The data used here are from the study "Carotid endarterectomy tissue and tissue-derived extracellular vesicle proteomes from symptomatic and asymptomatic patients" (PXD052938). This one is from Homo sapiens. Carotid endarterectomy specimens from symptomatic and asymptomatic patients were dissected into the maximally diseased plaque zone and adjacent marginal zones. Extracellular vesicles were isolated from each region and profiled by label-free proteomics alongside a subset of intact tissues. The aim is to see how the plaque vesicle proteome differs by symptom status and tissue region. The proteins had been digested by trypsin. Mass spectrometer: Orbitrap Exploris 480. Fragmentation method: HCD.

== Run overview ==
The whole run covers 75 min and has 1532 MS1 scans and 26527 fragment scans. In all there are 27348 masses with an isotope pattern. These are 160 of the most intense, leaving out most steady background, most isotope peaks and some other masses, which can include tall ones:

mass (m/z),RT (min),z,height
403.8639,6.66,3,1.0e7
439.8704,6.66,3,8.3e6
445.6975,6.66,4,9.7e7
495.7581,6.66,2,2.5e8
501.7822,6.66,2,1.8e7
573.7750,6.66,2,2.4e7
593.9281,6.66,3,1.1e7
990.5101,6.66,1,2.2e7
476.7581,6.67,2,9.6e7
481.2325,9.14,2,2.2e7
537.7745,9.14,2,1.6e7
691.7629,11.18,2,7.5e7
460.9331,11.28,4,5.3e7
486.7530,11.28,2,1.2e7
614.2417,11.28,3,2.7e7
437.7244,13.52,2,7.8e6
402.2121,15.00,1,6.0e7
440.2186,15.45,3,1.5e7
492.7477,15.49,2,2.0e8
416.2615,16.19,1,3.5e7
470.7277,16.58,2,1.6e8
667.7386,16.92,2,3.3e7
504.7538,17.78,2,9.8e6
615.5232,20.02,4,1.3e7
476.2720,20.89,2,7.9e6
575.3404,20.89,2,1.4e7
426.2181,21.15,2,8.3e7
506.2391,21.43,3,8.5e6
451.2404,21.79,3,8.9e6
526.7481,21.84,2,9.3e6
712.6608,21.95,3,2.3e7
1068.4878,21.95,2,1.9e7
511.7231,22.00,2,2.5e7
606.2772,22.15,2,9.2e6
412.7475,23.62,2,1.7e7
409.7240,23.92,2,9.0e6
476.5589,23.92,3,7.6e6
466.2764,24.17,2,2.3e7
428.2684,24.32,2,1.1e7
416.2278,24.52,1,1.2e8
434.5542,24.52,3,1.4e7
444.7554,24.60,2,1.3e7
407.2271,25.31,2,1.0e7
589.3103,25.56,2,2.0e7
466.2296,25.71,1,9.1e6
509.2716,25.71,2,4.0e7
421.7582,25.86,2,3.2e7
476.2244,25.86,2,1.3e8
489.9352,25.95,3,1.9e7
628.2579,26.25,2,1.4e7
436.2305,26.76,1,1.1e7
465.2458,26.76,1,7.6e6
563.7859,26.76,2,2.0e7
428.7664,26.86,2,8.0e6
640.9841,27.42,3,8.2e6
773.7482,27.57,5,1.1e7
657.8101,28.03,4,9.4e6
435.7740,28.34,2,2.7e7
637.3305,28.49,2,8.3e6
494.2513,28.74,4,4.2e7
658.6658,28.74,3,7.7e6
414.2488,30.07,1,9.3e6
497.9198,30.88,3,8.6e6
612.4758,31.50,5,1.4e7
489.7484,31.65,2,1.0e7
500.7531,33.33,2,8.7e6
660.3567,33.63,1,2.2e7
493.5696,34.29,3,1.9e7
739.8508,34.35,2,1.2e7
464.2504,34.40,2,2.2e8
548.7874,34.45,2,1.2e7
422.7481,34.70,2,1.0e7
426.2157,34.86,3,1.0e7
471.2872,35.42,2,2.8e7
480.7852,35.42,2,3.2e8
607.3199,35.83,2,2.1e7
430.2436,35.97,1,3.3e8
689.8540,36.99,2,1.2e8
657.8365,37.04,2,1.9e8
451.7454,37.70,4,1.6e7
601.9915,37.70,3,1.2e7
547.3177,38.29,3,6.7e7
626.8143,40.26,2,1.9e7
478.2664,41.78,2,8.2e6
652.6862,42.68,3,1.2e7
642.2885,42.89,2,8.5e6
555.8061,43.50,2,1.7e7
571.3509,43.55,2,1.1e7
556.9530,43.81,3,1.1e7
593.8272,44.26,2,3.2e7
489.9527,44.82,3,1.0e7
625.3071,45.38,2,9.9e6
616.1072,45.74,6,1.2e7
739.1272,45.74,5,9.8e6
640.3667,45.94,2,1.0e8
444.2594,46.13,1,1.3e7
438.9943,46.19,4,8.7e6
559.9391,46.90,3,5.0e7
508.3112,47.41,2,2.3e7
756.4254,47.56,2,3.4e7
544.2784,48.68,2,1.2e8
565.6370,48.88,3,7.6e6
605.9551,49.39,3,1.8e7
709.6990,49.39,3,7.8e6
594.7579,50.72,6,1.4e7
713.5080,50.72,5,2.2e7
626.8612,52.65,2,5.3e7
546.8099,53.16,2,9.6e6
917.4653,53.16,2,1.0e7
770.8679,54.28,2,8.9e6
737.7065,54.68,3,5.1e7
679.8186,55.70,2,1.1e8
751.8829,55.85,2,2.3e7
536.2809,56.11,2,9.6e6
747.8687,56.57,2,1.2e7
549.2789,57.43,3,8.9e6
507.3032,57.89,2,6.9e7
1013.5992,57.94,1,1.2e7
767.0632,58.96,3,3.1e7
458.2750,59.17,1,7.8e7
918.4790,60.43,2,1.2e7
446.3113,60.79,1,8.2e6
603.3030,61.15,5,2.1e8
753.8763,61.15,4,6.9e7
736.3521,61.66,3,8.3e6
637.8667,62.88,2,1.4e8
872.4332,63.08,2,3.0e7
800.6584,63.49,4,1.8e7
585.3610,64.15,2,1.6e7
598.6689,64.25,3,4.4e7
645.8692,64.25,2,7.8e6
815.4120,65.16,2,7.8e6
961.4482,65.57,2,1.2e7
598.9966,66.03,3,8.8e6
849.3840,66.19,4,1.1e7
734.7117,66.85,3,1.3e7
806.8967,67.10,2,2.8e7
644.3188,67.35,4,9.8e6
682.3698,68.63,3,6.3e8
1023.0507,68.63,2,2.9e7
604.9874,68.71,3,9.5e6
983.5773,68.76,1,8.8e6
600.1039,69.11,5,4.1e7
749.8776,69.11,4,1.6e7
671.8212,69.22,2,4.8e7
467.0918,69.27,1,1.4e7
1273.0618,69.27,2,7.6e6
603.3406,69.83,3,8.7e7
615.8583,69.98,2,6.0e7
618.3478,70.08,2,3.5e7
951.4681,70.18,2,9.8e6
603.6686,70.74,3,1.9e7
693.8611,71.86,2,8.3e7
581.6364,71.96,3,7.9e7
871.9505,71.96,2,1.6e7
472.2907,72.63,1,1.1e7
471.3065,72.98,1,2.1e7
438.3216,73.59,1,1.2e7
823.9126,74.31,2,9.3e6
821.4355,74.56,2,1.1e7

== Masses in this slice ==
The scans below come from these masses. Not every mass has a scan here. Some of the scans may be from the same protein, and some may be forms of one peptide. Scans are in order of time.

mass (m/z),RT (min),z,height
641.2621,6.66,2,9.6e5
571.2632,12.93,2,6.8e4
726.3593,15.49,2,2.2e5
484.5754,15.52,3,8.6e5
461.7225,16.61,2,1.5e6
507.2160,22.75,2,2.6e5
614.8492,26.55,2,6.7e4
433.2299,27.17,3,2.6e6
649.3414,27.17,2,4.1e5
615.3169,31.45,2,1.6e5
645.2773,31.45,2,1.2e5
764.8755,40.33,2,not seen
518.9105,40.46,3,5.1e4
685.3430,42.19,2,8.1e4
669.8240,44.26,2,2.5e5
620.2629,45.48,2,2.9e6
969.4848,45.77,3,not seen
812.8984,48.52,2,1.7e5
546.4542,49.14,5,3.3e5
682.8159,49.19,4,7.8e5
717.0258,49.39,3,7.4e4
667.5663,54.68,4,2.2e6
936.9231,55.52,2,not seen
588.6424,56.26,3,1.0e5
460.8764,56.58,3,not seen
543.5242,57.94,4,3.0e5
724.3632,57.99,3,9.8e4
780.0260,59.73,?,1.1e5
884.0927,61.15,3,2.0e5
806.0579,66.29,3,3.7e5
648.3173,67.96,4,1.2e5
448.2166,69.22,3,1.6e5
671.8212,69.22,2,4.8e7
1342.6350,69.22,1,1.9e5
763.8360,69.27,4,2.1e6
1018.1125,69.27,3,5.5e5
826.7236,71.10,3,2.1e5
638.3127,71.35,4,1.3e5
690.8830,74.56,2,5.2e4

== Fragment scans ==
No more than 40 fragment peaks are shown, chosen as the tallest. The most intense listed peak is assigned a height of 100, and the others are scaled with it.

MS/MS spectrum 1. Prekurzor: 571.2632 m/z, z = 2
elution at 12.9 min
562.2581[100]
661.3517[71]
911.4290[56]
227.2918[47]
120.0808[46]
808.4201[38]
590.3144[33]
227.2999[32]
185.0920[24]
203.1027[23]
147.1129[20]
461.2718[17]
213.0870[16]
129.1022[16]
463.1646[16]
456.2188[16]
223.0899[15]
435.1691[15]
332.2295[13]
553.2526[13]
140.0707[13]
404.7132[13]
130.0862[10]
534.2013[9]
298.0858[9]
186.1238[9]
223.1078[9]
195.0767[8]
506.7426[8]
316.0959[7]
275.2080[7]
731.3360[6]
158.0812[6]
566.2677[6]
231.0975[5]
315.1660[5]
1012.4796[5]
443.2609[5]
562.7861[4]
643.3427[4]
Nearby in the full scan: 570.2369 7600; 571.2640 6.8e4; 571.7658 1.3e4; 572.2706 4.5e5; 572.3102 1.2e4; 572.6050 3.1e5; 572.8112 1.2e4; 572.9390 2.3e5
Marked peaks:
  120.0808 imm F
  129.1022 y1-H2O
  130.0862 y1-NH3
  147.1129 y1
  186.1238 GK internal
  203.1027 a2
  213.0870 b2-H2O
  231.0975 b2
  275.2080 y2
  315.1660 EGK internal
  316.0959 b3-H2O
  332.2295 y3
  404.7132 y7 2+
  443.2609 y4-H2O
  456.2188 y8 2+
  461.2718 y4
  463.1646 b4-H2O
  506.7426 y9 2+
  534.2013 b5-H2O
  562.2581 p-H2O 2+
  590.3144 y5
  643.3427 y6-H2O
  661.3517 y6
  808.4201 y7
  911.4290 y8
  1012.4796 y9
Putative peptide: ETCFAEEGKK (confidence 99%)

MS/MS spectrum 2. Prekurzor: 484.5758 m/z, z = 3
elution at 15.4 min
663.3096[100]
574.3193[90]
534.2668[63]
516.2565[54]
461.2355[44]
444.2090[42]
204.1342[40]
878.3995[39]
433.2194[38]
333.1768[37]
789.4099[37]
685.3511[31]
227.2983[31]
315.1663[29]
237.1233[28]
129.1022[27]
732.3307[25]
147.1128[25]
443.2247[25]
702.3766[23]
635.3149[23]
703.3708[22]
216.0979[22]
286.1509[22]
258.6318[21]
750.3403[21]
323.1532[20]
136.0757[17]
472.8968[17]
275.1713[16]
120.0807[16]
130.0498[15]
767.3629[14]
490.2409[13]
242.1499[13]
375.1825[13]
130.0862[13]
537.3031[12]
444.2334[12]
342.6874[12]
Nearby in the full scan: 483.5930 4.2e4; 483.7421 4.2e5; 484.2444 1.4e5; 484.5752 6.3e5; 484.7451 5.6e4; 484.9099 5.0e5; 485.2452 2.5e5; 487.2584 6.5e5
Marked peaks:
  120.0807 imm F
  129.1022 y1-H2O
  130.0862 y1-NH3
  147.1128 y1
  204.1342 y2
  216.0979 SQ internal
  242.1499 QL internal
  258.6318 b4-H2O 2+
  286.1509 b2
  315.1663 y3-H2O
  323.1532 b5-H2O 2+
  333.1768 y3
  342.6874 y6-H2O 2+
  433.2194 b3
  443.2247 y4-H2O
  444.2090 y4-NH3
  461.2355 y4
  516.2565 b4-H2O
  534.2668 b4
  574.3193 y5
  635.3149 a5
  663.3096 b5
  685.3511 y6-NH3
  702.3766 y6
  732.3307 b6-H2O
  750.3403 b6
  789.4099 y7
  878.3995 b7
Putative peptide: REFTESQLQEGK (confidence 99%)

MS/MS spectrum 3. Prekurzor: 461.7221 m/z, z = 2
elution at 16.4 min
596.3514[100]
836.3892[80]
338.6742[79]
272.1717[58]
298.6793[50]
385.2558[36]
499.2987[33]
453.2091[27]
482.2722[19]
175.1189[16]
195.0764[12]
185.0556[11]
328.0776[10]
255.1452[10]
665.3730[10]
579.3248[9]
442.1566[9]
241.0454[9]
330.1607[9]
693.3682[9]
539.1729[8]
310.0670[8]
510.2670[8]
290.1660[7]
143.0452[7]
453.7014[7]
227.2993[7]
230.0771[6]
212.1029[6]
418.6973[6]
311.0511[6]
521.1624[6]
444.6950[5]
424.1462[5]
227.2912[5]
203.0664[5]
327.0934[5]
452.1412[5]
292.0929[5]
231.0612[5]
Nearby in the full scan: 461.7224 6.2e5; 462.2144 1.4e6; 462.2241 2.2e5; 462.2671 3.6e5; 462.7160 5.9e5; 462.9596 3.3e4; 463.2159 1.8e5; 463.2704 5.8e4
Marked peaks:
  175.1189 y1
  185.0556 a2
  212.1029 NP internal
  230.0771 DN internal
  255.1452 y2-NH3
  272.1717 y2
  290.1660 y5-NH3 2+
  298.6793 y5 2+
  310.0670 b3-NH3
  327.0934 b3
  385.2558 y3
  424.1462 b4
  453.2091 p-NH3 2+
  482.2722 y4-NH3
  499.2987 y4
  521.1624 b5-NH3
  579.3248 y5-NH3
  596.3514 y5
  693.3682 y6-NH3
Putative peptide: D[Dehydrated]DNPNLPR (confidence 45%); alternatively DD[Dehydrated]NPNLPR (confidence 45%)
These differ only in where the modification sits.

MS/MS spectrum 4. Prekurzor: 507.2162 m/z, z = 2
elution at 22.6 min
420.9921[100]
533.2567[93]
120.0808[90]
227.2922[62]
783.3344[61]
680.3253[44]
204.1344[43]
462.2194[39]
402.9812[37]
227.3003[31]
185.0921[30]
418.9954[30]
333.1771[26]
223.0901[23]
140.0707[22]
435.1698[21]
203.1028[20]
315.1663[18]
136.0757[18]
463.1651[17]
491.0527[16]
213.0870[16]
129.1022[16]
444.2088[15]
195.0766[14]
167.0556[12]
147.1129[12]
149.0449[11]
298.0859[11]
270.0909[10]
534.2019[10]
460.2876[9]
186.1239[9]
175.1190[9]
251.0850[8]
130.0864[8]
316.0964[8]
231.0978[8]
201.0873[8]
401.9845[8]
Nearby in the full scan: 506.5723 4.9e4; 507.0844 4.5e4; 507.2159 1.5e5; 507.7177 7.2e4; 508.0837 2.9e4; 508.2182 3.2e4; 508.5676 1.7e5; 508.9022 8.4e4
Relative to scan 1, the neutral mass is about 128.09 Da lighter. Recurring here: scan 1's b2 and y1. Moved by the same mass: that scan's y3 to 204.1344 (y2 here), y4 to 333.1771 (y3 here), y5 to 462.2194 (y4 here), y6 to 533.2567 (y5 here), y7 to 680.3253 (y6 here).
Marked peaks:
  120.0808 imm F
  129.1022 y1-H2O
  130.0864 y1-NH3
  147.1129 y1
  186.1239 y2-H2O
  201.0873 AE internal
  203.1028 a2
  204.1344 y2
  213.0870 b2-H2O
  223.0901 CF-CO internal
  231.0978 b2
  251.0850 CF internal
  315.1663 y3-H2O
  316.0964 b3-H2O
  333.1771 y3
  444.2088 y4-H2O
  462.2194 y4
  463.1651 b4-H2O
  533.2567 y5
  534.2019 b5-H2O
  680.3253 y6
  783.3344 y7
Putative peptide: ETCFAEEGK (confidence 99%)

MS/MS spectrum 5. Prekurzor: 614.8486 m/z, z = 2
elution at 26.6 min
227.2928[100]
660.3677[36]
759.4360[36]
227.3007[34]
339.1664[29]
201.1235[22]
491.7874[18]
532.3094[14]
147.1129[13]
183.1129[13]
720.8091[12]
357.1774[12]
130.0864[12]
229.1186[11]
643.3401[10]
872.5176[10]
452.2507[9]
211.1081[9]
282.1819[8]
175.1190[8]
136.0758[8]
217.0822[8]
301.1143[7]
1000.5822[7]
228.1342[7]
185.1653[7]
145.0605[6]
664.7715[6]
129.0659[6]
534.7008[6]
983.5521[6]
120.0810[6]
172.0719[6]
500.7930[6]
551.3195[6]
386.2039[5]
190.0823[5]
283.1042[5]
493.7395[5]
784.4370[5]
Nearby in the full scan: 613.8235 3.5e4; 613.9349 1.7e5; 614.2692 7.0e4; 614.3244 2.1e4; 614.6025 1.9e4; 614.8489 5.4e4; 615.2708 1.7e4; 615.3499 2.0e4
Marked peaks:
  130.0864 y1-NH3
  147.1129 y1
  211.1081 b2-NH3
  228.1342 b2
  339.1664 b3-H2O
  357.1774 b3
  452.2507 b4-H2O
  759.4360 y6
  872.5176 y7
  983.5521 y8-H2O
Putative peptide: NLELQLKENK (confidence 90%)

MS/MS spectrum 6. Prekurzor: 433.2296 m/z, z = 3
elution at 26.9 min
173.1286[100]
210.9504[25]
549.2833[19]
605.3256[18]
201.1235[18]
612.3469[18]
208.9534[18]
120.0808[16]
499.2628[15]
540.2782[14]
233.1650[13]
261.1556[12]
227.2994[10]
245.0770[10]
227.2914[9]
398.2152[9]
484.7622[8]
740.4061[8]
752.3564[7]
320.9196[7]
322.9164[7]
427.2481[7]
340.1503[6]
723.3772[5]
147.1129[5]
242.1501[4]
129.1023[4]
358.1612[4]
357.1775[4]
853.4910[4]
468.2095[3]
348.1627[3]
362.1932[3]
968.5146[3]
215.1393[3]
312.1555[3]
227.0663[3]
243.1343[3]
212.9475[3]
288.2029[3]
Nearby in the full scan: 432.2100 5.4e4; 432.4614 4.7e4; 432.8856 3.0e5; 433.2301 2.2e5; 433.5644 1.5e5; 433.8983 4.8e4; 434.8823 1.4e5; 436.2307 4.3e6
Marked peaks:
  129.1023 y1-H2O
  147.1129 y1
  173.1286 a2
  201.1235 b2
  215.1393 LT internal
  227.0663 ED-H2O internal
  242.1501 LQ internal
  243.1343 LE internal
  245.0770 ED internal
  261.1556 y2
  312.1555 b3-H2O
  340.1503 LED-H2O internal
  357.1775 DLQ internal
  358.1612 LED internal
  362.1932 y6-NH3 2+
  398.2152 y3
  427.2481 y7 2+
  484.7622 y8 2+
  499.2628 y4
  540.2782 y9-H2O 2+
  549.2833 y9 2+
  612.3469 y5
  723.3772 y6-NH3
  740.4061 y6
  853.4910 y7
  968.5146 y8
Putative peptide: SLEDLQLTHNK (confidence 99%)

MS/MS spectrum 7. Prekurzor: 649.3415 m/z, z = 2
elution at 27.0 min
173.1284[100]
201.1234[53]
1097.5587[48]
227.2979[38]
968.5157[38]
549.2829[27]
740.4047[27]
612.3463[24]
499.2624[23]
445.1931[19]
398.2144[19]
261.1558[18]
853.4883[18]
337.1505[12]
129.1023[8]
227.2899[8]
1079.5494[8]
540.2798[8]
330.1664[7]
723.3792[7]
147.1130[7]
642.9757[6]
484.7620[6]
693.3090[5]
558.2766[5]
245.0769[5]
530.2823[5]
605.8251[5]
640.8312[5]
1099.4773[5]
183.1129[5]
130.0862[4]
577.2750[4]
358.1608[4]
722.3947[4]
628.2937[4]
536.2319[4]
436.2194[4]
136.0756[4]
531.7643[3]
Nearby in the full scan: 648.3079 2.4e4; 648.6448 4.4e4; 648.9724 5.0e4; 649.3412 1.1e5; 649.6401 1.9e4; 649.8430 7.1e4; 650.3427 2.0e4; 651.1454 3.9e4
Same neutral mass as scan 6, at another charge and at about the same time. Shared peaks include that scan's y3, y4, y5, y6, y7, y8, y8 2+ and y9 2+.
Marked peaks:
  129.1023 y1-H2O
  130.0862 y1-NH3
  147.1130 y1
  173.1284 a2
  183.1129 b2-H2O
  201.1234 b2
  245.0769 ED internal
  261.1558 y2
  330.1664 b3
  358.1608 LED internal
  398.2144 y3
  445.1931 b4
  484.7620 y8 2+
  499.2624 y4
  530.2823 a5
  540.2798 y9-H2O 2+
  549.2829 y9 2+
  558.2766 b5
  605.8251 y10 2+
  612.3463 y5
  640.8312 p-NH3 2+
  722.3947 y6-H2O
  723.3792 y6-NH3
  740.4047 y6
  853.4883 y7
  968.5157 y8
  1079.5494 y9-H2O
  1097.5587 y9
Putative peptide: SLEDLQLTHNK (confidence 99%)

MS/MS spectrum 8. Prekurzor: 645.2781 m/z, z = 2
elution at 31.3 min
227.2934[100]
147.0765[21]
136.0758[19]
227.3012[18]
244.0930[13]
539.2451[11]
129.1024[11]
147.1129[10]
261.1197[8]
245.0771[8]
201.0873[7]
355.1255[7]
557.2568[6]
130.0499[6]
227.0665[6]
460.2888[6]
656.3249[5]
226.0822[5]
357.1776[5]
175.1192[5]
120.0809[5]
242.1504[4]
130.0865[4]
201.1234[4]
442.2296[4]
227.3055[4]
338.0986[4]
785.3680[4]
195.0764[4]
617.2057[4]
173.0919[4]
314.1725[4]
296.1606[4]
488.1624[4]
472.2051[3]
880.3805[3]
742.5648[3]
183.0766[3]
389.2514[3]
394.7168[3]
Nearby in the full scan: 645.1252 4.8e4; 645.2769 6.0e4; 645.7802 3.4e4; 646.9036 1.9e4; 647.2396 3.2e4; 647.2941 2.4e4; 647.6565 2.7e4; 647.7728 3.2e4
Marked peaks:
  130.0499 y1-NH3
  147.0765 y1
  173.0919 a2
  183.0766 b2-H2O
  201.0873 b2
  244.0930 y2-NH3
  261.1197 y2
  296.1606 b3-H2O
  314.1725 b3
  357.1776 LQD internal
  442.2296 b4
  472.2051 QDVE internal
  488.1624 y4-NH3
  539.2451 b5-H2O
  557.2568 b5
  617.2057 y5-NH3
  656.3249 b6
  785.3680 b7
Putative peptide: EALQDVEDENQ (confidence 99%)

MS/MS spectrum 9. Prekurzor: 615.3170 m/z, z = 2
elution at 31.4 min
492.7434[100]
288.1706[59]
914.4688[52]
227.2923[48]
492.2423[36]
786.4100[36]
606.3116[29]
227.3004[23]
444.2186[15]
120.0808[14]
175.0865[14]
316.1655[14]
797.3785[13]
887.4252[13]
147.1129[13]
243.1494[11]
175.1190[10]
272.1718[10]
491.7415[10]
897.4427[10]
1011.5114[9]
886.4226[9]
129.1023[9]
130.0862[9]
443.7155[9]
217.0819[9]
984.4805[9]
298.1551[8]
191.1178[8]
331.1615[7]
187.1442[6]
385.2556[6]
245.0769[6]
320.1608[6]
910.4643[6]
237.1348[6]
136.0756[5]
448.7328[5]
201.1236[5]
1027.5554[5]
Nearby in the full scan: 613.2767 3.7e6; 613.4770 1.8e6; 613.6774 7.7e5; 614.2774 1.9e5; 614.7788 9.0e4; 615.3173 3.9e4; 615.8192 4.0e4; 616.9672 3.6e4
Marked peaks:
  120.0808 imm F
  136.0756 imm Y
  175.1190 y1
  191.1178 a2
  320.1608 b3
  606.3116 p-H2O 2+
  797.3785 y6
  910.4643 y7
  1011.5114 y8
Putative peptide: FATLYSTRDR (confidence 90%)

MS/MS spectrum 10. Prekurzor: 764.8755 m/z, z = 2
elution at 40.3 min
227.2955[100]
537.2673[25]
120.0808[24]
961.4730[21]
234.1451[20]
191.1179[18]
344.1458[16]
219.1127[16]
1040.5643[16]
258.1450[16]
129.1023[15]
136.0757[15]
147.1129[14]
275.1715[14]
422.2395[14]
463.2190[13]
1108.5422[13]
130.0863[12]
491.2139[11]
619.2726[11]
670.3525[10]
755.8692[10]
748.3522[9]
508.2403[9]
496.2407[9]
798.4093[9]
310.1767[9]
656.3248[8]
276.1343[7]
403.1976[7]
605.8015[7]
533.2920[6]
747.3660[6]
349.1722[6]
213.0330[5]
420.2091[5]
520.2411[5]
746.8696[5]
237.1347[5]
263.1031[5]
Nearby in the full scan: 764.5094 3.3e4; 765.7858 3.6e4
Marked peaks:
  120.0808 imm F
  129.1023 y1-H2O
  130.0863 y1-NH3
  136.0757 imm Y
  147.1129 y1
  191.1179 a2
  219.1127 b2
  234.1451 y2
  349.1722 y3
  403.1976 b4-H2O
  420.2091 y4
  533.2920 y5
  670.3525 y6
  755.8692 p-H2O 2+
  798.4093 y7
  961.4730 y8
  1108.5422 y9
Putative peptide: FATTFYQHLADSK (confidence 99%)

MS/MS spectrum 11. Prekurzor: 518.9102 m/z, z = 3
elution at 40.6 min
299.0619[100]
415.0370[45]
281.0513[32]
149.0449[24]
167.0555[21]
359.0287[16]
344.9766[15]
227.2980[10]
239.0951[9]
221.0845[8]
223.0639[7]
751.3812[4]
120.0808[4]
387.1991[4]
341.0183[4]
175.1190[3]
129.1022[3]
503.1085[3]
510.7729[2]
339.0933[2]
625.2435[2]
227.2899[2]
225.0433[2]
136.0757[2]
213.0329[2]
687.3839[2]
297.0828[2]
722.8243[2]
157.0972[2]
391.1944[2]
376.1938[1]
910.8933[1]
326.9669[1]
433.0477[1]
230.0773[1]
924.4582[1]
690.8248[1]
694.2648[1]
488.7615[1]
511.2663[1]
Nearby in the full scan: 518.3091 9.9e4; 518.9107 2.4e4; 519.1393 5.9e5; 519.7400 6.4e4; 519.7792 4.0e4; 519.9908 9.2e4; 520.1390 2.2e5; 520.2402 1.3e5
Marked peaks:
  120.0808 imm F
  136.0757 imm Y
  175.1190 y1
  387.1991 y3
  924.4582 y7
Putative peptide: QAM[Oxidation]FHYFQVPDR (confidence 90%)

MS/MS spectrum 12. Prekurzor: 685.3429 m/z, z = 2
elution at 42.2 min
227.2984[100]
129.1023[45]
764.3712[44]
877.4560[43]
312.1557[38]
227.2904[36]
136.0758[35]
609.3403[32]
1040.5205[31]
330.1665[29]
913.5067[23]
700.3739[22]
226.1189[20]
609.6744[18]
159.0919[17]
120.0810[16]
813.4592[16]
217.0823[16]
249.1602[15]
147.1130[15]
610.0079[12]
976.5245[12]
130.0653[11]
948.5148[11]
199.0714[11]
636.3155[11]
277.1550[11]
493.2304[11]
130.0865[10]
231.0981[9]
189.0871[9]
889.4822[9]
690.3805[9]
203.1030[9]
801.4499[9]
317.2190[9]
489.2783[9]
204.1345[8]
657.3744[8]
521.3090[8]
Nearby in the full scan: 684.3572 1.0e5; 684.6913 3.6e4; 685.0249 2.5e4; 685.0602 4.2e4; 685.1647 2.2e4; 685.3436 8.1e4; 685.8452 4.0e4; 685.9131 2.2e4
Marked peaks:
  136.0758 imm Y
  189.0871 a2
  199.0714 b2-H2O
  217.0823 b2
  312.1557 b3-H2O
  330.1665 b3
  489.2783 y4
  493.2304 b4
  636.3155 y5
  700.3739 y6-CH4SO
  764.3712 y6
  813.4592 y7-CH4SO
  877.4560 y7
  976.5245 y8-CH4SO
  1040.5205 y8
Putative peptide: N[Deamidated]TLYLQM[Oxidation]NSLR (confidence 98%)

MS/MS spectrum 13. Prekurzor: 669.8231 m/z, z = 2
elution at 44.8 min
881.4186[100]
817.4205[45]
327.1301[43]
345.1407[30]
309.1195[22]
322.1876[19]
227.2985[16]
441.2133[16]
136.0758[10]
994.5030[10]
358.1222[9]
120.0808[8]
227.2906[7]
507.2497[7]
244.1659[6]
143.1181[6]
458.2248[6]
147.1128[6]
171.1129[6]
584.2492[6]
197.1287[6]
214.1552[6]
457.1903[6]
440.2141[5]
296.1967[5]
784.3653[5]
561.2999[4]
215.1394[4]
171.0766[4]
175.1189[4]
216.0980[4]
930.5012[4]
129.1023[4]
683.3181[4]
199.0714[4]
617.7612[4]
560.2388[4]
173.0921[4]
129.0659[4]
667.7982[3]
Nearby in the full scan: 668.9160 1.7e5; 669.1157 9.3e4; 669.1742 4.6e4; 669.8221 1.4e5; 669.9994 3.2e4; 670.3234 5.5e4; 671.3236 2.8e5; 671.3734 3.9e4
Marked peaks:
  120.0808 imm F
  175.1189 y1
  199.0714 b2-H2O
  216.0980 SQ internal
  322.1876 y2
  327.1301 b3-H2O
  345.1407 b3
  440.2141 b4-H2O
  441.2133 y7 2+
  458.2248 b4
  560.2388 PTVM[Oxidation]D internal
  584.2492 y4
  683.3181 y5
  784.3653 y6
  817.4205 y7-CH4SO
  881.4186 y7
  930.5012 y8-CH4SO
  994.5030 y8
Putative peptide: ESQLPTVM[Oxidation]DFR (confidence 99%)

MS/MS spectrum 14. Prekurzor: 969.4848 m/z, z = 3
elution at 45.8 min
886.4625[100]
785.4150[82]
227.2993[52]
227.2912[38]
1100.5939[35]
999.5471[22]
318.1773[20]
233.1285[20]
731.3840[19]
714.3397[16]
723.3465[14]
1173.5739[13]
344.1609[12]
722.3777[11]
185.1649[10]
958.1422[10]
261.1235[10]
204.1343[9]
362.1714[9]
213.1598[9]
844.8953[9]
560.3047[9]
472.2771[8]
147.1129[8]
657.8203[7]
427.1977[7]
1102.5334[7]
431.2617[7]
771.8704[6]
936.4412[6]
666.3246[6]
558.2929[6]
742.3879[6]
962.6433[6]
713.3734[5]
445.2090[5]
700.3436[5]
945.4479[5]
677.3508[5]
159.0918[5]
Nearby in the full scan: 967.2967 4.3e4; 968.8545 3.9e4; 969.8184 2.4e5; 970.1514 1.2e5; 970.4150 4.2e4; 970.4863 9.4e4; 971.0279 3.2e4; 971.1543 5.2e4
Marked peaks:
  147.1129 y1
  185.1649 a2
  204.1343 y2
  213.1598 b2
  233.1285 PY-CO internal
  261.1235 PY internal
  318.1773 y3
  344.1609 PYT-H2O internal
  362.1714 PYT internal
  431.2617 y4
  560.3047 y5
  666.3246 b12 2+
  677.3508 PYTTIT internal
  714.3397 b13-H2O 2+
  722.3777 y13-H2O 2+
  723.3465 b13 2+
  731.3840 y13 2+
  742.3879 b6
  771.8704 b14 2+
  785.4150 y7
  844.8953 b15-NH3 2+
  886.4625 y8
  945.4479 b17-H2O 2+
  999.5471 y9
  1100.5939 y10
  1102.5334 b9
  1173.5739 b10
Putative peptide: IVQTYHVNM[Oxidation]AGTNPYTTITPQEINGK (confidence 99%)

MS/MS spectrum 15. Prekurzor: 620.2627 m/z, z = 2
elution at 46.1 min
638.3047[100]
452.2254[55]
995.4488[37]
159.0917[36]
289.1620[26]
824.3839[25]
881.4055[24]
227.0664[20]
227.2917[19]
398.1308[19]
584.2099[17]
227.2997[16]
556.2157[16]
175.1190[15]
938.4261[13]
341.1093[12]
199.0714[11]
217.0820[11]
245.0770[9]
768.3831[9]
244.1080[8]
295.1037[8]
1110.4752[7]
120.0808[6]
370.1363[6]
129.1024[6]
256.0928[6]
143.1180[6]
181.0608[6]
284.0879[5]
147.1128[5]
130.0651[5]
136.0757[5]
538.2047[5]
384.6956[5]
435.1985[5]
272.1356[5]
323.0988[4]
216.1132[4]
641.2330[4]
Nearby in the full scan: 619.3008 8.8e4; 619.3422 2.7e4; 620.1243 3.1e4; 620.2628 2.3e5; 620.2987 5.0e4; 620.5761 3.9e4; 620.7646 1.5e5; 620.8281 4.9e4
Marked peaks:
  136.0757 imm Y
  159.0917 imm W
  175.1190 y1
  216.1132 GW-CO internal
  217.0820 a2
  227.0664 b2-H2O
  244.1080 GW internal
  245.0770 b2
  272.1356 y2-NH3
  284.0879 b3-H2O
  289.1620 y2
  341.1093 b4-H2O
  398.1308 b5-H2O
  435.1985 y3-NH3
  452.2254 y3
  584.2099 b6-H2O
  638.3047 y4
  824.3839 y5
  881.4055 y6
  938.4261 y7
  995.4488 y8
  1110.4752 y9
Putative peptide: EDGGGWWYNR (confidence 99%)

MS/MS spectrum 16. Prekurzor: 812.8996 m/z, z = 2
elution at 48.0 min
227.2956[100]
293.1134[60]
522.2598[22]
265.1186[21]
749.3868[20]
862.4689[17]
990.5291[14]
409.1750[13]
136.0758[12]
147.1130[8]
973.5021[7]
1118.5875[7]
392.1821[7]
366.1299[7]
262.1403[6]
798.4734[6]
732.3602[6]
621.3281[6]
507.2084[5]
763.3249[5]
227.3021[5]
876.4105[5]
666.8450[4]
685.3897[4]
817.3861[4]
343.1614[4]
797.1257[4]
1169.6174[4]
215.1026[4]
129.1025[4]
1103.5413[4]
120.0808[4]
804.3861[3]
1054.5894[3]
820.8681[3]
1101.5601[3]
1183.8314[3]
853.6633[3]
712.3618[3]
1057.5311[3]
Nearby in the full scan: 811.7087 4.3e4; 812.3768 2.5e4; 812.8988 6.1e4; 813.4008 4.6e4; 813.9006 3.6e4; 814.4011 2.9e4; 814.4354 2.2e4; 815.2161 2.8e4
Marked peaks:
  129.1025 y1-H2O
  136.0758 imm Y
  147.1130 y1
  215.1026 VD internal
  262.1403 y2
  265.1186 a2
  293.1134 b2
  343.1614 VDQ internal
  392.1821 b3
  409.1750 y3
  507.2084 b4
  522.2598 y4
  621.3281 y5
  666.8450 y11 2+
  685.3897 y6-CH4SO
  732.3602 y6-NH3
  749.3868 y6
  763.3249 b6
  798.4734 y7-CH4SO
  804.3861 p-NH3 2+
  862.4689 y7
  876.4105 b7
  973.5021 y8-NH3
  990.5291 y8
  1054.5894 y9-CH4SO
  1101.5601 y9-NH3
  1103.5413 b9
  1118.5875 y9
  1169.6174 y10-CH4SO
Putative peptide: YEVDQQIQVLM[Oxidation]DK (confidence 99%)

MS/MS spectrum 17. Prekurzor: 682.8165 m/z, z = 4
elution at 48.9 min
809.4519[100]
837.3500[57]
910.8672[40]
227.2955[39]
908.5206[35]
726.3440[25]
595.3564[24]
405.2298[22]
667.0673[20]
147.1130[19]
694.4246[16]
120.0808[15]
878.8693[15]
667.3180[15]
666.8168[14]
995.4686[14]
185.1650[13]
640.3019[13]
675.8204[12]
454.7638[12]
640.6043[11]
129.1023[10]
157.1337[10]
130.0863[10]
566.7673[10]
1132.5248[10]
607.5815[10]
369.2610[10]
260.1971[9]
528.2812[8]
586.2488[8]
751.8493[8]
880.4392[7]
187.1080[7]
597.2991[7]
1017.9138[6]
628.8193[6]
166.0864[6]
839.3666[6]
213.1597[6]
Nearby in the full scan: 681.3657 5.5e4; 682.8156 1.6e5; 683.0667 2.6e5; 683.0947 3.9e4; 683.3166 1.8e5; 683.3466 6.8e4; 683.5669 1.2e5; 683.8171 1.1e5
Marked peaks:
  120.0808 imm F
  129.1023 y1-H2O
  130.0863 y1-NH3
  147.1130 y1
  185.1650 a2
  213.1597 b2
  260.1971 y2
  369.2610 b3
  405.2298 b7 2+
  454.7638 b8 2+
  528.2812 b9 2+
  566.7673 y9 2+
  595.3564 b5
  607.5815 y14 3+
  640.3019 y10 2+
  640.6043 y15 3+
  666.8168 y11-H2O 2+
  667.3180 y11-H2O 2+ M+1
  675.8204 y11 2+
  694.4246 b6
  726.3440 y12 2+
  809.4519 b7
  837.3500 y13 2+
  839.3666 y20 3+
  878.8693 y14-CH4SO 2+
  880.4392 y7
  908.5206 b8
  910.8672 y14 2+
  995.4686 y8
  1017.9138 y16 2+
  1132.5248 y9
Putative peptide: LVRPEVDVM[Oxidation]C[Cysteinyl]TAFHDNEETFLK (confidence 90%)

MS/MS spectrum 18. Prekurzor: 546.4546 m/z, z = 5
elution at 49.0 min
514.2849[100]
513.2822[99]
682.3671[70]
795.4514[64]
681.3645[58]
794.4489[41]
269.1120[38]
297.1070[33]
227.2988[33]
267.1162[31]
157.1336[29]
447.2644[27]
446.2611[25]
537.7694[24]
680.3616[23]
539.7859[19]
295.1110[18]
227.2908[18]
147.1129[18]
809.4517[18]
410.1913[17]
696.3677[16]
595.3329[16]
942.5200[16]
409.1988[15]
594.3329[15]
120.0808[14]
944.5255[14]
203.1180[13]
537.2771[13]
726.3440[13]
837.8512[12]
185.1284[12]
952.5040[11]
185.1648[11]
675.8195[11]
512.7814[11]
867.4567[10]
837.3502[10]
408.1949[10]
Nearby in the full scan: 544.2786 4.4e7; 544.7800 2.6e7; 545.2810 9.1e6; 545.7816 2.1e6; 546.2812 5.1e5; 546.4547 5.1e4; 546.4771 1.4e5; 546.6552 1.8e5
Marked peaks:
  120.0808 imm F
  147.1129 y1
  185.1648 a2
  675.8195 y11 2+
  726.3440 y12 2+
  809.4517 b7
  837.3502 y13 2+
  837.8512 y13 2+ M+1
Putative peptide: LVRPEVDVM[Oxidation]C[Cysteinyl]TAFHDNEETFLK (confidence 40%); alternatively none of these (confidence 60%)

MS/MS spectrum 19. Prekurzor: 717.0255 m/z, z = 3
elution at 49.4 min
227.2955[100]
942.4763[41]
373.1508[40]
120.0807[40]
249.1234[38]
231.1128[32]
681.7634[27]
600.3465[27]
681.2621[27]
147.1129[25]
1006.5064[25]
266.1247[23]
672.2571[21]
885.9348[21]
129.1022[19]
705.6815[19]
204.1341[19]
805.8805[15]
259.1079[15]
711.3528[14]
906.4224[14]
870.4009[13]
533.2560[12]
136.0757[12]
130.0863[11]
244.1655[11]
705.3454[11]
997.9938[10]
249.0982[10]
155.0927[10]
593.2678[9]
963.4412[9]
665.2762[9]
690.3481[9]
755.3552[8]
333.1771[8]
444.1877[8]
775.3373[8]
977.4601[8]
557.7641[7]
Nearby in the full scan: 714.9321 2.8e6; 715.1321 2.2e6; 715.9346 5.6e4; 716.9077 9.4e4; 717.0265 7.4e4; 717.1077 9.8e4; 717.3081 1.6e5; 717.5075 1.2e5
Marked peaks: none made
Putative peptide: no confident match

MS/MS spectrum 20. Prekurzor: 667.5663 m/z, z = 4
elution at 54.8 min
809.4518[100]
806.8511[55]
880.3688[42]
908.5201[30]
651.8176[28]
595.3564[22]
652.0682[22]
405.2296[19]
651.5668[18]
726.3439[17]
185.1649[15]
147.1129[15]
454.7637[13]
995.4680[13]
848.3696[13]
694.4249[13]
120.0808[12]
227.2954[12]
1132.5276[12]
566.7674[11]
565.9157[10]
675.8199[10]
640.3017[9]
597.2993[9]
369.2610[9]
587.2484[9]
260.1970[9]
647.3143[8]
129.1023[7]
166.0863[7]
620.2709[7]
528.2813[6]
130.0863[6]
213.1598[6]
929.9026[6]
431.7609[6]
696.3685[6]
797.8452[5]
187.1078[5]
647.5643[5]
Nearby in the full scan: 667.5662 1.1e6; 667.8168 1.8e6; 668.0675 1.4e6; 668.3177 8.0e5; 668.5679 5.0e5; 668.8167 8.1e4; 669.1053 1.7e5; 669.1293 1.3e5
Marked peaks: none made
Putative peptide: not identified

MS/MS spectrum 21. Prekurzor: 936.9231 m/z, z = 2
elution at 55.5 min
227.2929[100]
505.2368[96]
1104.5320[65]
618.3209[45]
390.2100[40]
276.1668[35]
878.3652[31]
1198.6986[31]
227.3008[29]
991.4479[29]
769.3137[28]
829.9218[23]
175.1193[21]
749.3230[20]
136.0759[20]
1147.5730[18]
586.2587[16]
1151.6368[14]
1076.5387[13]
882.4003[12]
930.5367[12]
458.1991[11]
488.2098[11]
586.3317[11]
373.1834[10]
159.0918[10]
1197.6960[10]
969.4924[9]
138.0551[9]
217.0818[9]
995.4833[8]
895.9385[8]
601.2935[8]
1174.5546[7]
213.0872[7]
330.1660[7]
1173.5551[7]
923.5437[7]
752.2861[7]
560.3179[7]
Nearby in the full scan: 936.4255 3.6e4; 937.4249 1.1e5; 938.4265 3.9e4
Marked peaks:
  136.0759 imm Y
  175.1193 y1
  276.1668 y2
  373.1834 y3-NH3
  390.2100 y3
  458.1991 b4
  488.2098 y4-NH3
  505.2368 y4
  586.2587 b5
  601.2935 y5-NH3
  618.3209 y5
  749.3230 b6
  752.2861 y6-NH3
  769.3137 y6
  878.3652 b7
  882.4003 y7
  991.4479 b8
  995.4833 y8
  1076.5387 a9
  1104.5320 b9
Putative peptide: ADRDQYELLC[Trioxidation]LDNTR (confidence 90%)

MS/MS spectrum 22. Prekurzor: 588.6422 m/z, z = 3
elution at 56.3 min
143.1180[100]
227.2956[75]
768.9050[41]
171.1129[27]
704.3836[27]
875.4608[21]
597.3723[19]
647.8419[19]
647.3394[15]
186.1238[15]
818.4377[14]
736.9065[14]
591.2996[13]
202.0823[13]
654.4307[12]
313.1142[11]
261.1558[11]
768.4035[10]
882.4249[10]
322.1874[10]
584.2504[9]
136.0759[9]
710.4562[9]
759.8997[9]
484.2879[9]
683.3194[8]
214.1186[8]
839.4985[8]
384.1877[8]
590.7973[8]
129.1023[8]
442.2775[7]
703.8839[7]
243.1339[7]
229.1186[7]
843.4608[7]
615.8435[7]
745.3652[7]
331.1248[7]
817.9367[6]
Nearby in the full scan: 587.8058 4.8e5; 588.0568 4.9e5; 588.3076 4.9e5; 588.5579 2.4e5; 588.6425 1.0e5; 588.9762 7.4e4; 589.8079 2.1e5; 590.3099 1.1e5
Marked peaks:
  322.1874 y2
  484.2879 b4
  584.2504 y4
  597.3723 b5
  683.3194 y5
  710.4562 b6
  839.4985 b7
Putative peptide: IRVDIIENQVM[Oxidation]DFR (confidence 90%)

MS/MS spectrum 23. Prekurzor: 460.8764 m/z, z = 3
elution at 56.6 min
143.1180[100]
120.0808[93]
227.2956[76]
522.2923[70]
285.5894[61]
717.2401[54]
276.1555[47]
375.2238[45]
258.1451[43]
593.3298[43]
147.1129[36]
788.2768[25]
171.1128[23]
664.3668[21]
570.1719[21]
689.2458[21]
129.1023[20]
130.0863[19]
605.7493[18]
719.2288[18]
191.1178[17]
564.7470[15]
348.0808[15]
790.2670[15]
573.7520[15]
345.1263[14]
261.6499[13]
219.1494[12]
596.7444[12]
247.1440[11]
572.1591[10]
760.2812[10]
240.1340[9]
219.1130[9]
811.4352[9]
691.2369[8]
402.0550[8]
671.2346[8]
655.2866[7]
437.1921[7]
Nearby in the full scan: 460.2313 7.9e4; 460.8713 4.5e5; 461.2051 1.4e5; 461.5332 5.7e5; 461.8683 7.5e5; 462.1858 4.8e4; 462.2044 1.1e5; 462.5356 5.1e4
Marked peaks:
  120.0808 imm F
  129.1023 y1-H2O
  130.0863 y1-NH3
  143.1180 a2
  147.1129 y1
  171.1128 b2
  191.1178 FA-CO internal
  219.1130 FA internal
  219.1494 FV-CO internal
  247.1440 FV internal
  258.1451 y2-H2O
  261.6499 y4 2+
  276.1555 y2
  375.2238 y3
  522.2923 y4
  593.3298 y5
  655.2866 y11 2+
  664.3668 y6
  811.4352 y7
Putative peptide: AVM[Oxidation]DDFAAFVEK with a sodium ion in place of a proton (+21.982 Da) (unlocalised) (confidence 90%)

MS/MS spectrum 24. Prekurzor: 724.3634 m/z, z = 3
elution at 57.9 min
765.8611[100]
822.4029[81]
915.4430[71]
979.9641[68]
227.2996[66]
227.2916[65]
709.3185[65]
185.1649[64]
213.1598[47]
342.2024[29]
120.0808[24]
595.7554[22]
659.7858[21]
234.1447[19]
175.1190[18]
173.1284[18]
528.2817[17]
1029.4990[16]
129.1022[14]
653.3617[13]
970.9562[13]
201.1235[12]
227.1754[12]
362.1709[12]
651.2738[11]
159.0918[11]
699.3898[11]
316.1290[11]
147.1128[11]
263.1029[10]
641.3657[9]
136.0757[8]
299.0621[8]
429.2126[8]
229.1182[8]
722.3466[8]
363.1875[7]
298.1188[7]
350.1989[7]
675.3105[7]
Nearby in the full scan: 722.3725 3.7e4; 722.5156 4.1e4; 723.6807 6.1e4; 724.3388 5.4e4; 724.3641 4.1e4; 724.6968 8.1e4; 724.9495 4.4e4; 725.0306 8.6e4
Marked peaks:
  159.0918 imm W
  175.1190 y1
  185.1649 a2
  201.1235 VE-CO internal
  213.1598 b2
  227.1754 II internal
  229.1182 VE internal
  298.1188 EW-H2O internal
  316.1290 EW internal
  342.2024 b3
  350.1989 y6 2+
  429.2126 EWI internal
  528.2817 b4
  595.7554 y10 2+
  641.3657 b5
  651.2738 y11-NH3 2+
  659.7858 y11 2+
  699.3898 y6
  709.3185 y12 2+
  765.8611 y13 2+
  822.4029 y14 2+
  915.4430 y15 2+
  970.9562 y16-H2O 2+
  979.9641 y16 2+
  1029.4990 y17 2+
Putative peptide: LVEWIIVQC[Cysteinyl]GPDVGRPDR (confidence 85%); alternatively none of these (confidence 15%)

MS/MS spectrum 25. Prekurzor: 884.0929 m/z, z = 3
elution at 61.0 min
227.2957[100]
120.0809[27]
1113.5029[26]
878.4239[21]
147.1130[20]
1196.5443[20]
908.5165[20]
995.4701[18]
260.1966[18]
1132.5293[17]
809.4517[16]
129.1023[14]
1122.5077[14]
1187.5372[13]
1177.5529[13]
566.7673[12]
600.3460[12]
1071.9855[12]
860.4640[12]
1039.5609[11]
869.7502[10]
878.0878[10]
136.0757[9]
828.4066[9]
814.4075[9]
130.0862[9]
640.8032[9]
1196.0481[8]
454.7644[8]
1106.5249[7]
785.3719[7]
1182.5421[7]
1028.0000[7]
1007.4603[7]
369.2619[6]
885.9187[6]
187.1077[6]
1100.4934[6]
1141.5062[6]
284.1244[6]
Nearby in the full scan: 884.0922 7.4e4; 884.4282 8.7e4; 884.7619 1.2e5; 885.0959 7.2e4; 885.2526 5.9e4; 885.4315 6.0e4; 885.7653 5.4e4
Compared with scan 17, this peptide measures about 77.98 Da lighter. The peaks in common include scan 17's b7, b8, b8 2+, y1, y2, y8, y9 and y9 2+.
Marked peaks:
  120.0809 imm F
  129.1023 y1-H2O
  130.0862 y1-NH3
  147.1130 y1
  260.1966 y2
  369.2619 b3
  454.7644 b8 2+
  566.7673 y9 2+
  809.4517 b7
  828.4066 b14 2+
  878.0878 p-H2O 3+
  878.4239 p-NH3 3+
  885.9187 b15 2+
  908.5165 b8
  995.4701 y8
  1007.4603 b17 2+
  1039.5609 b9
  1071.9855 b18 2+
  1113.5029 b19-H2O 2+
  1122.5077 b19 2+
  1132.5293 y9
  1141.5062 y19 2+
  1187.5372 b20-NH3 2+
  1196.0481 b20 2+
  1196.5443 b20 2+ M+1
Putative peptide: LVRPEVDVMC[Carbamidomethyl]TAFHDNEETFLK (confidence 99%)

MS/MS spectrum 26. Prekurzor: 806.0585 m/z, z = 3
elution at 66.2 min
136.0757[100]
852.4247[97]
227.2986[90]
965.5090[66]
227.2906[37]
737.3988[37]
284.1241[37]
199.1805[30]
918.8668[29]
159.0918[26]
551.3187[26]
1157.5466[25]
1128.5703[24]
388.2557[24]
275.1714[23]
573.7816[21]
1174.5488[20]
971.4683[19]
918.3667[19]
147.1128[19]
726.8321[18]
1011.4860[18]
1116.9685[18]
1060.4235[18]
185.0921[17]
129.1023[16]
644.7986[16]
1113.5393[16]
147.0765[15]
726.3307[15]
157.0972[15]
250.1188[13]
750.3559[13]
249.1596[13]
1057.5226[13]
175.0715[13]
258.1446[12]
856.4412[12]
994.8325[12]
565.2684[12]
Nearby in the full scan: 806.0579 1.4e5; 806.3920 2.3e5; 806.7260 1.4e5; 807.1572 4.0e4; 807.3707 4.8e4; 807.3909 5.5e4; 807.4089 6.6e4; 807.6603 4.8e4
Marked peaks:
  129.1023 y1-H2O
  136.0757 imm Y
  147.0765 a2
  147.1128 y1
  159.0918 imm W
  175.0715 b2
  258.1446 y2-NH3
  275.1714 y2
  388.2557 y3
  551.3187 y4
  644.7986 b12 2+
  726.3307 b13 2+
  726.8321 b13 2+ M+1
  737.3988 y5
  852.4247 y6
  965.5090 y7
  1011.4860 b10
  1057.5226 y17 2+
  1128.5703 y8
  1174.5488 b11
Putative peptide: SSQSLLHSNGYNYLDWYLQK (confidence 99%)

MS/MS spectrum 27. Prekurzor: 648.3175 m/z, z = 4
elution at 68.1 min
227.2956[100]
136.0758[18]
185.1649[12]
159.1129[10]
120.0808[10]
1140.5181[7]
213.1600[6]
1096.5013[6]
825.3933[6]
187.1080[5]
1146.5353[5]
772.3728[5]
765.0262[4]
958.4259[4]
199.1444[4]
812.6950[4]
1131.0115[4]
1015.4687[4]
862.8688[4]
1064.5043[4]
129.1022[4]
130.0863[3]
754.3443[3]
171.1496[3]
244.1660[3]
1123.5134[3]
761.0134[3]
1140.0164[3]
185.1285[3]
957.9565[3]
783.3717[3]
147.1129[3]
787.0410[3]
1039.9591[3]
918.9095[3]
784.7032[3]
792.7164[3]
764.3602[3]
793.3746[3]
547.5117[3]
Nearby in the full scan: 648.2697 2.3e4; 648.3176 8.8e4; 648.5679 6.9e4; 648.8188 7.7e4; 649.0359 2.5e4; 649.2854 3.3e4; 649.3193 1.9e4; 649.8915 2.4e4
Marked peaks:
  120.0808 imm F
  129.1022 y1-H2O
  130.0863 y1-NH3
  136.0758 imm Y
  147.1129 y1
  159.1129 a2
  187.1080 b2
  754.3443 b7
  783.3717 b14 2+
  825.3933 b8
  1015.4687 b18 2+
Putative peptide: VSVMSYSAKFASC[Carbamidomethyl]FYGPFRDAAK picked at isotope +1 (confidence 40%); alternatively none of these (confidence 60%)

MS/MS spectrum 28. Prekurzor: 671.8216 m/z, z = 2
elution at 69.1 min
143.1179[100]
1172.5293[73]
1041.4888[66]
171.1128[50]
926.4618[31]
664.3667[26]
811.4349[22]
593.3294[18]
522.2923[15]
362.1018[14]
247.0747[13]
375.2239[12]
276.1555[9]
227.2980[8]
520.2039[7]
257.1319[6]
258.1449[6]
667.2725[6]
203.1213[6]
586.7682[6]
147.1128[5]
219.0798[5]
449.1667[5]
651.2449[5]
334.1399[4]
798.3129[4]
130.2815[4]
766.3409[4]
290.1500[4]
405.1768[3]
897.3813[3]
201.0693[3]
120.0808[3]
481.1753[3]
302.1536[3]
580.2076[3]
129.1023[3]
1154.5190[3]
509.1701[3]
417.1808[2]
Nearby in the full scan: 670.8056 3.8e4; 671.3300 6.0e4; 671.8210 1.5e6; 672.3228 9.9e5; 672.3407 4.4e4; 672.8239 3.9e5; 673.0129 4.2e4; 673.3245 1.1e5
Against scan 23, this peptide measures about 37.98 Da lighter. Recurring here: scan 23's b2, y1, y2, y3, y4, y5, y6 and y7.
Marked peaks:
  120.0808 imm F
  129.1023 y1-H2O
  143.1179 a2
  147.1128 y1
  171.1128 b2
  219.0798 MD-CO internal
  247.0747 MD internal
  258.1449 y2-H2O
  276.1555 y2
  290.1500 FAA internal
  302.1536 b3
  334.1399 DFA internal
  362.1018 MDD internal
  375.2239 y3
  405.1768 DFAA internal
  417.1808 b4
  449.1667 DDFA internal
  509.1701 MDDF internal
  522.2923 y4
  586.7682 y10 2+
  593.3294 y5
  664.3667 y6
  811.4349 y7
  926.4618 y8
  1041.4888 y9
  1154.5190 y10-H2O
  1172.5293 y10
Putative peptide: AVMDDFAAFVEK (confidence 99%)

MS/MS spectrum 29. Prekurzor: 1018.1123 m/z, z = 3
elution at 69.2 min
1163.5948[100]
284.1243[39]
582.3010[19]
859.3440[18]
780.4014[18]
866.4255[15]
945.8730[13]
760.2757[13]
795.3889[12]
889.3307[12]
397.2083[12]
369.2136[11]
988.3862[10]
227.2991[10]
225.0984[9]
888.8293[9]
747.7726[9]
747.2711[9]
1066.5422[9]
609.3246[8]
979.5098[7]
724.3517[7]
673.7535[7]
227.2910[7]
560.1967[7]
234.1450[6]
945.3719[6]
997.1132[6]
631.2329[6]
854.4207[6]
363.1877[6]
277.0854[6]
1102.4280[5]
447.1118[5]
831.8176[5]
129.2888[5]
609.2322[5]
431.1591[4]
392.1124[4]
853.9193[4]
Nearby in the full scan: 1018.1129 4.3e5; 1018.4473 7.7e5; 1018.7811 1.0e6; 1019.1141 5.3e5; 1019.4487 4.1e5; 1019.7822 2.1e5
Marked peaks:
  225.0984 b2
  234.1450 y2
  277.0854 EM[Oxidation] internal
  284.1243 PAD internal
  363.1877 y3
  369.2136 PSLA internal
  392.1124 DEM[Oxidation] internal
  397.2083 PADL internal
  431.1591 M[Oxidation]PAD internal
  447.1118 b3
  560.1967 b4
  582.3010 y11 2+
  609.2322 b10 2+
  609.3246 y5
  631.2329 b5
  673.7535 b11 2+
  724.3517 y6
  747.2711 b12 2+
  747.7726 b12 2+ M+1
  760.2757 b6
  780.4014 y15 2+
  795.3889 y7
  853.9193 y16 2+
  854.4207 y16 2+ M+1
  859.3440 b7
  866.4255 y8
  888.8293 b15 2+
  889.3307 b15 2+ M+1
  945.3719 b16 2+
  945.8730 b16 2+ M+1
  979.5098 y9
  988.3862 b8
  1066.5422 y10
  1102.4280 b9
  1163.5948 y11
Putative peptide: SHC[Cysteinyl]IAEVENDEM[Oxidation]PADLPSLAADFVESK (confidence 90%)

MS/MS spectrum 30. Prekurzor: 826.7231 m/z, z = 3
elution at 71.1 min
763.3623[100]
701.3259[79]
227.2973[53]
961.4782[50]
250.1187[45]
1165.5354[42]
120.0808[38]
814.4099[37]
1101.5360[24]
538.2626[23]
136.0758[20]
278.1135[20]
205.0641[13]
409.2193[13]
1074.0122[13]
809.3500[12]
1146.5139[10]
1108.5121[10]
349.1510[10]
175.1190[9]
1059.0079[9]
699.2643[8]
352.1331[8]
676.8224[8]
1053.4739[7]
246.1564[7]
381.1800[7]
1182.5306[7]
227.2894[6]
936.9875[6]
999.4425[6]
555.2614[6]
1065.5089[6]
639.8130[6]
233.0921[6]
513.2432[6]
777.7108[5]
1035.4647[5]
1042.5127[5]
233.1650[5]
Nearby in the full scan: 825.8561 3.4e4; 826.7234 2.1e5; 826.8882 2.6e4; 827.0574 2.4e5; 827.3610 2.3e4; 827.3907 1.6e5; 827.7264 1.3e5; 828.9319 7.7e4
Marked peaks:
  120.0808 imm F
  136.0758 imm Y
  175.1190 y1
  205.0641 GM[Oxidation] internal
  246.1564 y2
  250.1187 a2
  278.1135 b2
  349.1510 b3
  352.1331 GM[Oxidation]F internal
  409.2193 y3
  538.2626 y4
  639.8130 y10 2+
  676.8224 b11-H2O 2+
  701.3259 y5
  814.4099 y6
  961.4782 y7
  1053.4739 b8
  1065.5089 y16 2+
  1101.5360 y9-CH4SO
  1108.5121 y8
  1165.5354 y9
  1182.5306 b9-H2O
Putative peptide: NYAEAK[Hex]DVFLGM[Oxidation]FLYEYAR (confidence 85%); alternatively none of these (confidence 15%)

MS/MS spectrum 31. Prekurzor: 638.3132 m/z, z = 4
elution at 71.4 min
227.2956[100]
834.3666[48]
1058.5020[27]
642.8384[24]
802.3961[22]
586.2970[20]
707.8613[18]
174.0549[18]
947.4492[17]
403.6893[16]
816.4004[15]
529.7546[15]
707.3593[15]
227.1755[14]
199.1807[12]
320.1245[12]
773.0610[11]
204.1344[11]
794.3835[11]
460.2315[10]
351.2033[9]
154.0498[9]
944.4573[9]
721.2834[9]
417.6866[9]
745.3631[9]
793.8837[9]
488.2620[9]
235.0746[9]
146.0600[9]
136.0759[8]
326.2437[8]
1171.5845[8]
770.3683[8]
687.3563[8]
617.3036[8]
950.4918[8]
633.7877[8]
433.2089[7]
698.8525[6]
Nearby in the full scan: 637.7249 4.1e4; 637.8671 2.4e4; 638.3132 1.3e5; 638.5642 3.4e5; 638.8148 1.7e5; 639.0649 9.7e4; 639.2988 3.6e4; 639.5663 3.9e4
Marked peaks:
  199.1807 LI-CO internal
  204.1344 y2
  227.1755 LI internal
  235.0746 b2
  320.1245 W[Trp->Kynurenin]E internal
  351.2033 y3
  417.6866 b8 2+
  433.2089 IW[Trp->Kynurenin]E internal
  488.2620 y4
  529.7546 y9 2+
  586.2970 y10 2+
  617.3036 y5
  633.7877 b11 2+
  642.8384 y11 2+
  698.8525 y12-NH3 2+
  707.3593 y12 2+
  707.8613 y12 2+ M+1
  721.2834 b7
  745.3631 y6
  770.3683 b8-CH4SO
  793.8837 y13-NH3 2+
  794.3835 y13-NH3 2+ M+1
  802.3961 y13 2+
  816.4004 y7
  834.3666 b8
  944.4573 y8
  947.4492 b9
  1058.5020 y9
  1171.5845 y10
Putative peptide: SM[Oxidation]GGKEDLIW[Trp->Kynurenin]ELLNQAQEHFGK (confidence 90%)

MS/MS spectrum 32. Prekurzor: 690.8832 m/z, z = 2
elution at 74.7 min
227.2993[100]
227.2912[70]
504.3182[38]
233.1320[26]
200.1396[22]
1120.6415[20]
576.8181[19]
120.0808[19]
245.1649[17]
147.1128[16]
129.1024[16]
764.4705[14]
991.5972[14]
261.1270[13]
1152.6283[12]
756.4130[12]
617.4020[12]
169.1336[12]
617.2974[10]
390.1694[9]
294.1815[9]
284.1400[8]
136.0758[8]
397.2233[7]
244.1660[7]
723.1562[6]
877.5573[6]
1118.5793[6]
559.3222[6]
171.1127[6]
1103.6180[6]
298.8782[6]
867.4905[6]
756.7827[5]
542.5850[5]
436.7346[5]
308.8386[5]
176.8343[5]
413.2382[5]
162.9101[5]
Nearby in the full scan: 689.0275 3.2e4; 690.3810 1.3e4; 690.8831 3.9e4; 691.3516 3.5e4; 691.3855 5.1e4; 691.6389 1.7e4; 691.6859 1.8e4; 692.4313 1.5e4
Marked peaks:
  120.0808 imm F
  129.1024 y1-H2O
  147.1128 y1
  233.1320 a2
  261.1270 b2
  294.1815 y2
  390.1694 b3
  504.3182 y4
  617.2974 b5
  617.4020 y5
  764.4705 y6
  877.5573 y7
  991.5972 y8
  1103.6180 y9-NH3
  1120.6415 y9
Putative peptide: M[Oxidation]LENIFLPLFK (confidence 99%)

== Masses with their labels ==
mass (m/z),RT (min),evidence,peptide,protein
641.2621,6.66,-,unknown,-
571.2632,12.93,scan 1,ETCFAEEGKK,ALB
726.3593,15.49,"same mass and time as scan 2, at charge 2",REFTESQLQEGK,TAGLN
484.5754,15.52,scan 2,REFTESQLQEGK,TAGLN
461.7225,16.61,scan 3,D[Dehydrated]DNPNLPR (site uncertain),ALB
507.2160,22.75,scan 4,ETCFAEEGK,ALB
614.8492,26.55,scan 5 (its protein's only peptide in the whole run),NLELQLKENK,CLIP1 (rests on one peptide)
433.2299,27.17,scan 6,SLEDLQLTHNK,LUM
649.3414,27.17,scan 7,SLEDLQLTHNK,LUM
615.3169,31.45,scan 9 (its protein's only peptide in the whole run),FATLYSTRDR,ENDOD1 (rests on one peptide)
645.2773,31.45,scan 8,EALQDVEDENQ,YWHAE
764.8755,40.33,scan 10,FATTFYQHLADSK,SERPINC1
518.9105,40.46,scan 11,QAM[Oxidation]FHYFQVPDR,NAGK
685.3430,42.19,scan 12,N[Deamidated]TLYLQM[Oxidation]NSLR,IGHV3-74 (or a close relative)
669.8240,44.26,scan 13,ESQLPTVM[Oxidation]DFR,APOB
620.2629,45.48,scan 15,EDGGGWWYNR,FGB
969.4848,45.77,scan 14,IVQTYHVNM[Oxidation]AGTNPYTTITPQEINGK,ACTN1
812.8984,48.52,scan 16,YEVDQQIQVLM[Oxidation]DK,APOB
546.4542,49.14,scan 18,LVRPEVDVM[Oxidation]C[Cysteinyl]TAFHDNEETFLK (only a guess),"ALB, if the peptide is right"
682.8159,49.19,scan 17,LVRPEVDVM[Oxidation]C[Cysteinyl]TAFHDNEETFLK,ALB
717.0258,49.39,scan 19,unknown,-
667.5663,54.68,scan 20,unknown,-
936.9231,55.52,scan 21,ADRDQYELLC[Trioxidation]LDNTR,TF
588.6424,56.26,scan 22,IRVDIIENQVM[Oxidation]DFR,GSTM3
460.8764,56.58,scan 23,AVM[Oxidation]DDFAAFVEK with a sodium ion in place of a proton (+21.982 Da); the site is not settled,ALB
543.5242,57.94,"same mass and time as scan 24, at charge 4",LVEWIIVQC[Cysteinyl]GPDVGRPDR,TAGLN
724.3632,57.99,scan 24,LVEWIIVQC[Cysteinyl]GPDVGRPDR,TAGLN
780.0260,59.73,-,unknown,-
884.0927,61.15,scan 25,LVRPEVDVMC[Carbamidomethyl]TAFHDNEETFLK,ALB
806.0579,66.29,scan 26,SSQSLLHSNGYNYLDWYLQK,IGKV2D-28
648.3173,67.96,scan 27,VSVMSYSAKFASC[Carbamidomethyl]FYGPFRDAAK picked at isotope +1 (only a guess),"ALAD, if the peptide is right"
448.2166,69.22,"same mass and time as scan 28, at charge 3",AVMDDFAAFVEK,ALB
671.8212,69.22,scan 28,AVMDDFAAFVEK,ALB
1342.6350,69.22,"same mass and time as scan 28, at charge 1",AVMDDFAAFVEK,ALB
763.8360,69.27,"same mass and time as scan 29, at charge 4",SHC[Cysteinyl]IAEVENDEM[Oxidation]PADLPSLAADFVESK,ALB
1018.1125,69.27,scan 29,SHC[Cysteinyl]IAEVENDEM[Oxidation]PADLPSLAADFVESK,ALB
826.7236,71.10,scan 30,NYAEAK[Hex]DVFLGM[Oxidation]FLYEYAR,ALB
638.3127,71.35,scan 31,SM[Oxidation]GGKEDLIW[Trp->Kynurenin]ELLNQAQEHFGK,TF
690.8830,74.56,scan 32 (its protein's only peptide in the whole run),M[Oxidation]LENIFLPLFK,AMPD3 (rests on one peptide)

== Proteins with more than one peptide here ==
- Scans 1, 3, 4, 17, 23, 25, 28, 29 and 30: 7 peptides of Albumin (ALB, P02768). These scans cover residues 131-160, 311-337, 342-360, 570-581 and 589-598 of its 609 residues. Scan 18 may belong here too.
- Scans 2 and 24: 2 peptides of Transgelin (TAGLN, Q01995). These scans cover residues 30-47 and 161-172 of its 201 residues.
- Scans 13 and 16: 2 peptides of Apolipoprotein B-100 (APOB, P04114). These scans cover residues 621-631 and 2348-2360 of its 4563 residues.
- Scans 21 and 31: 2 peptides of Serotransferrin (TF, P02787). These scans cover residues 237-251 and 274-295 of its 698 residues.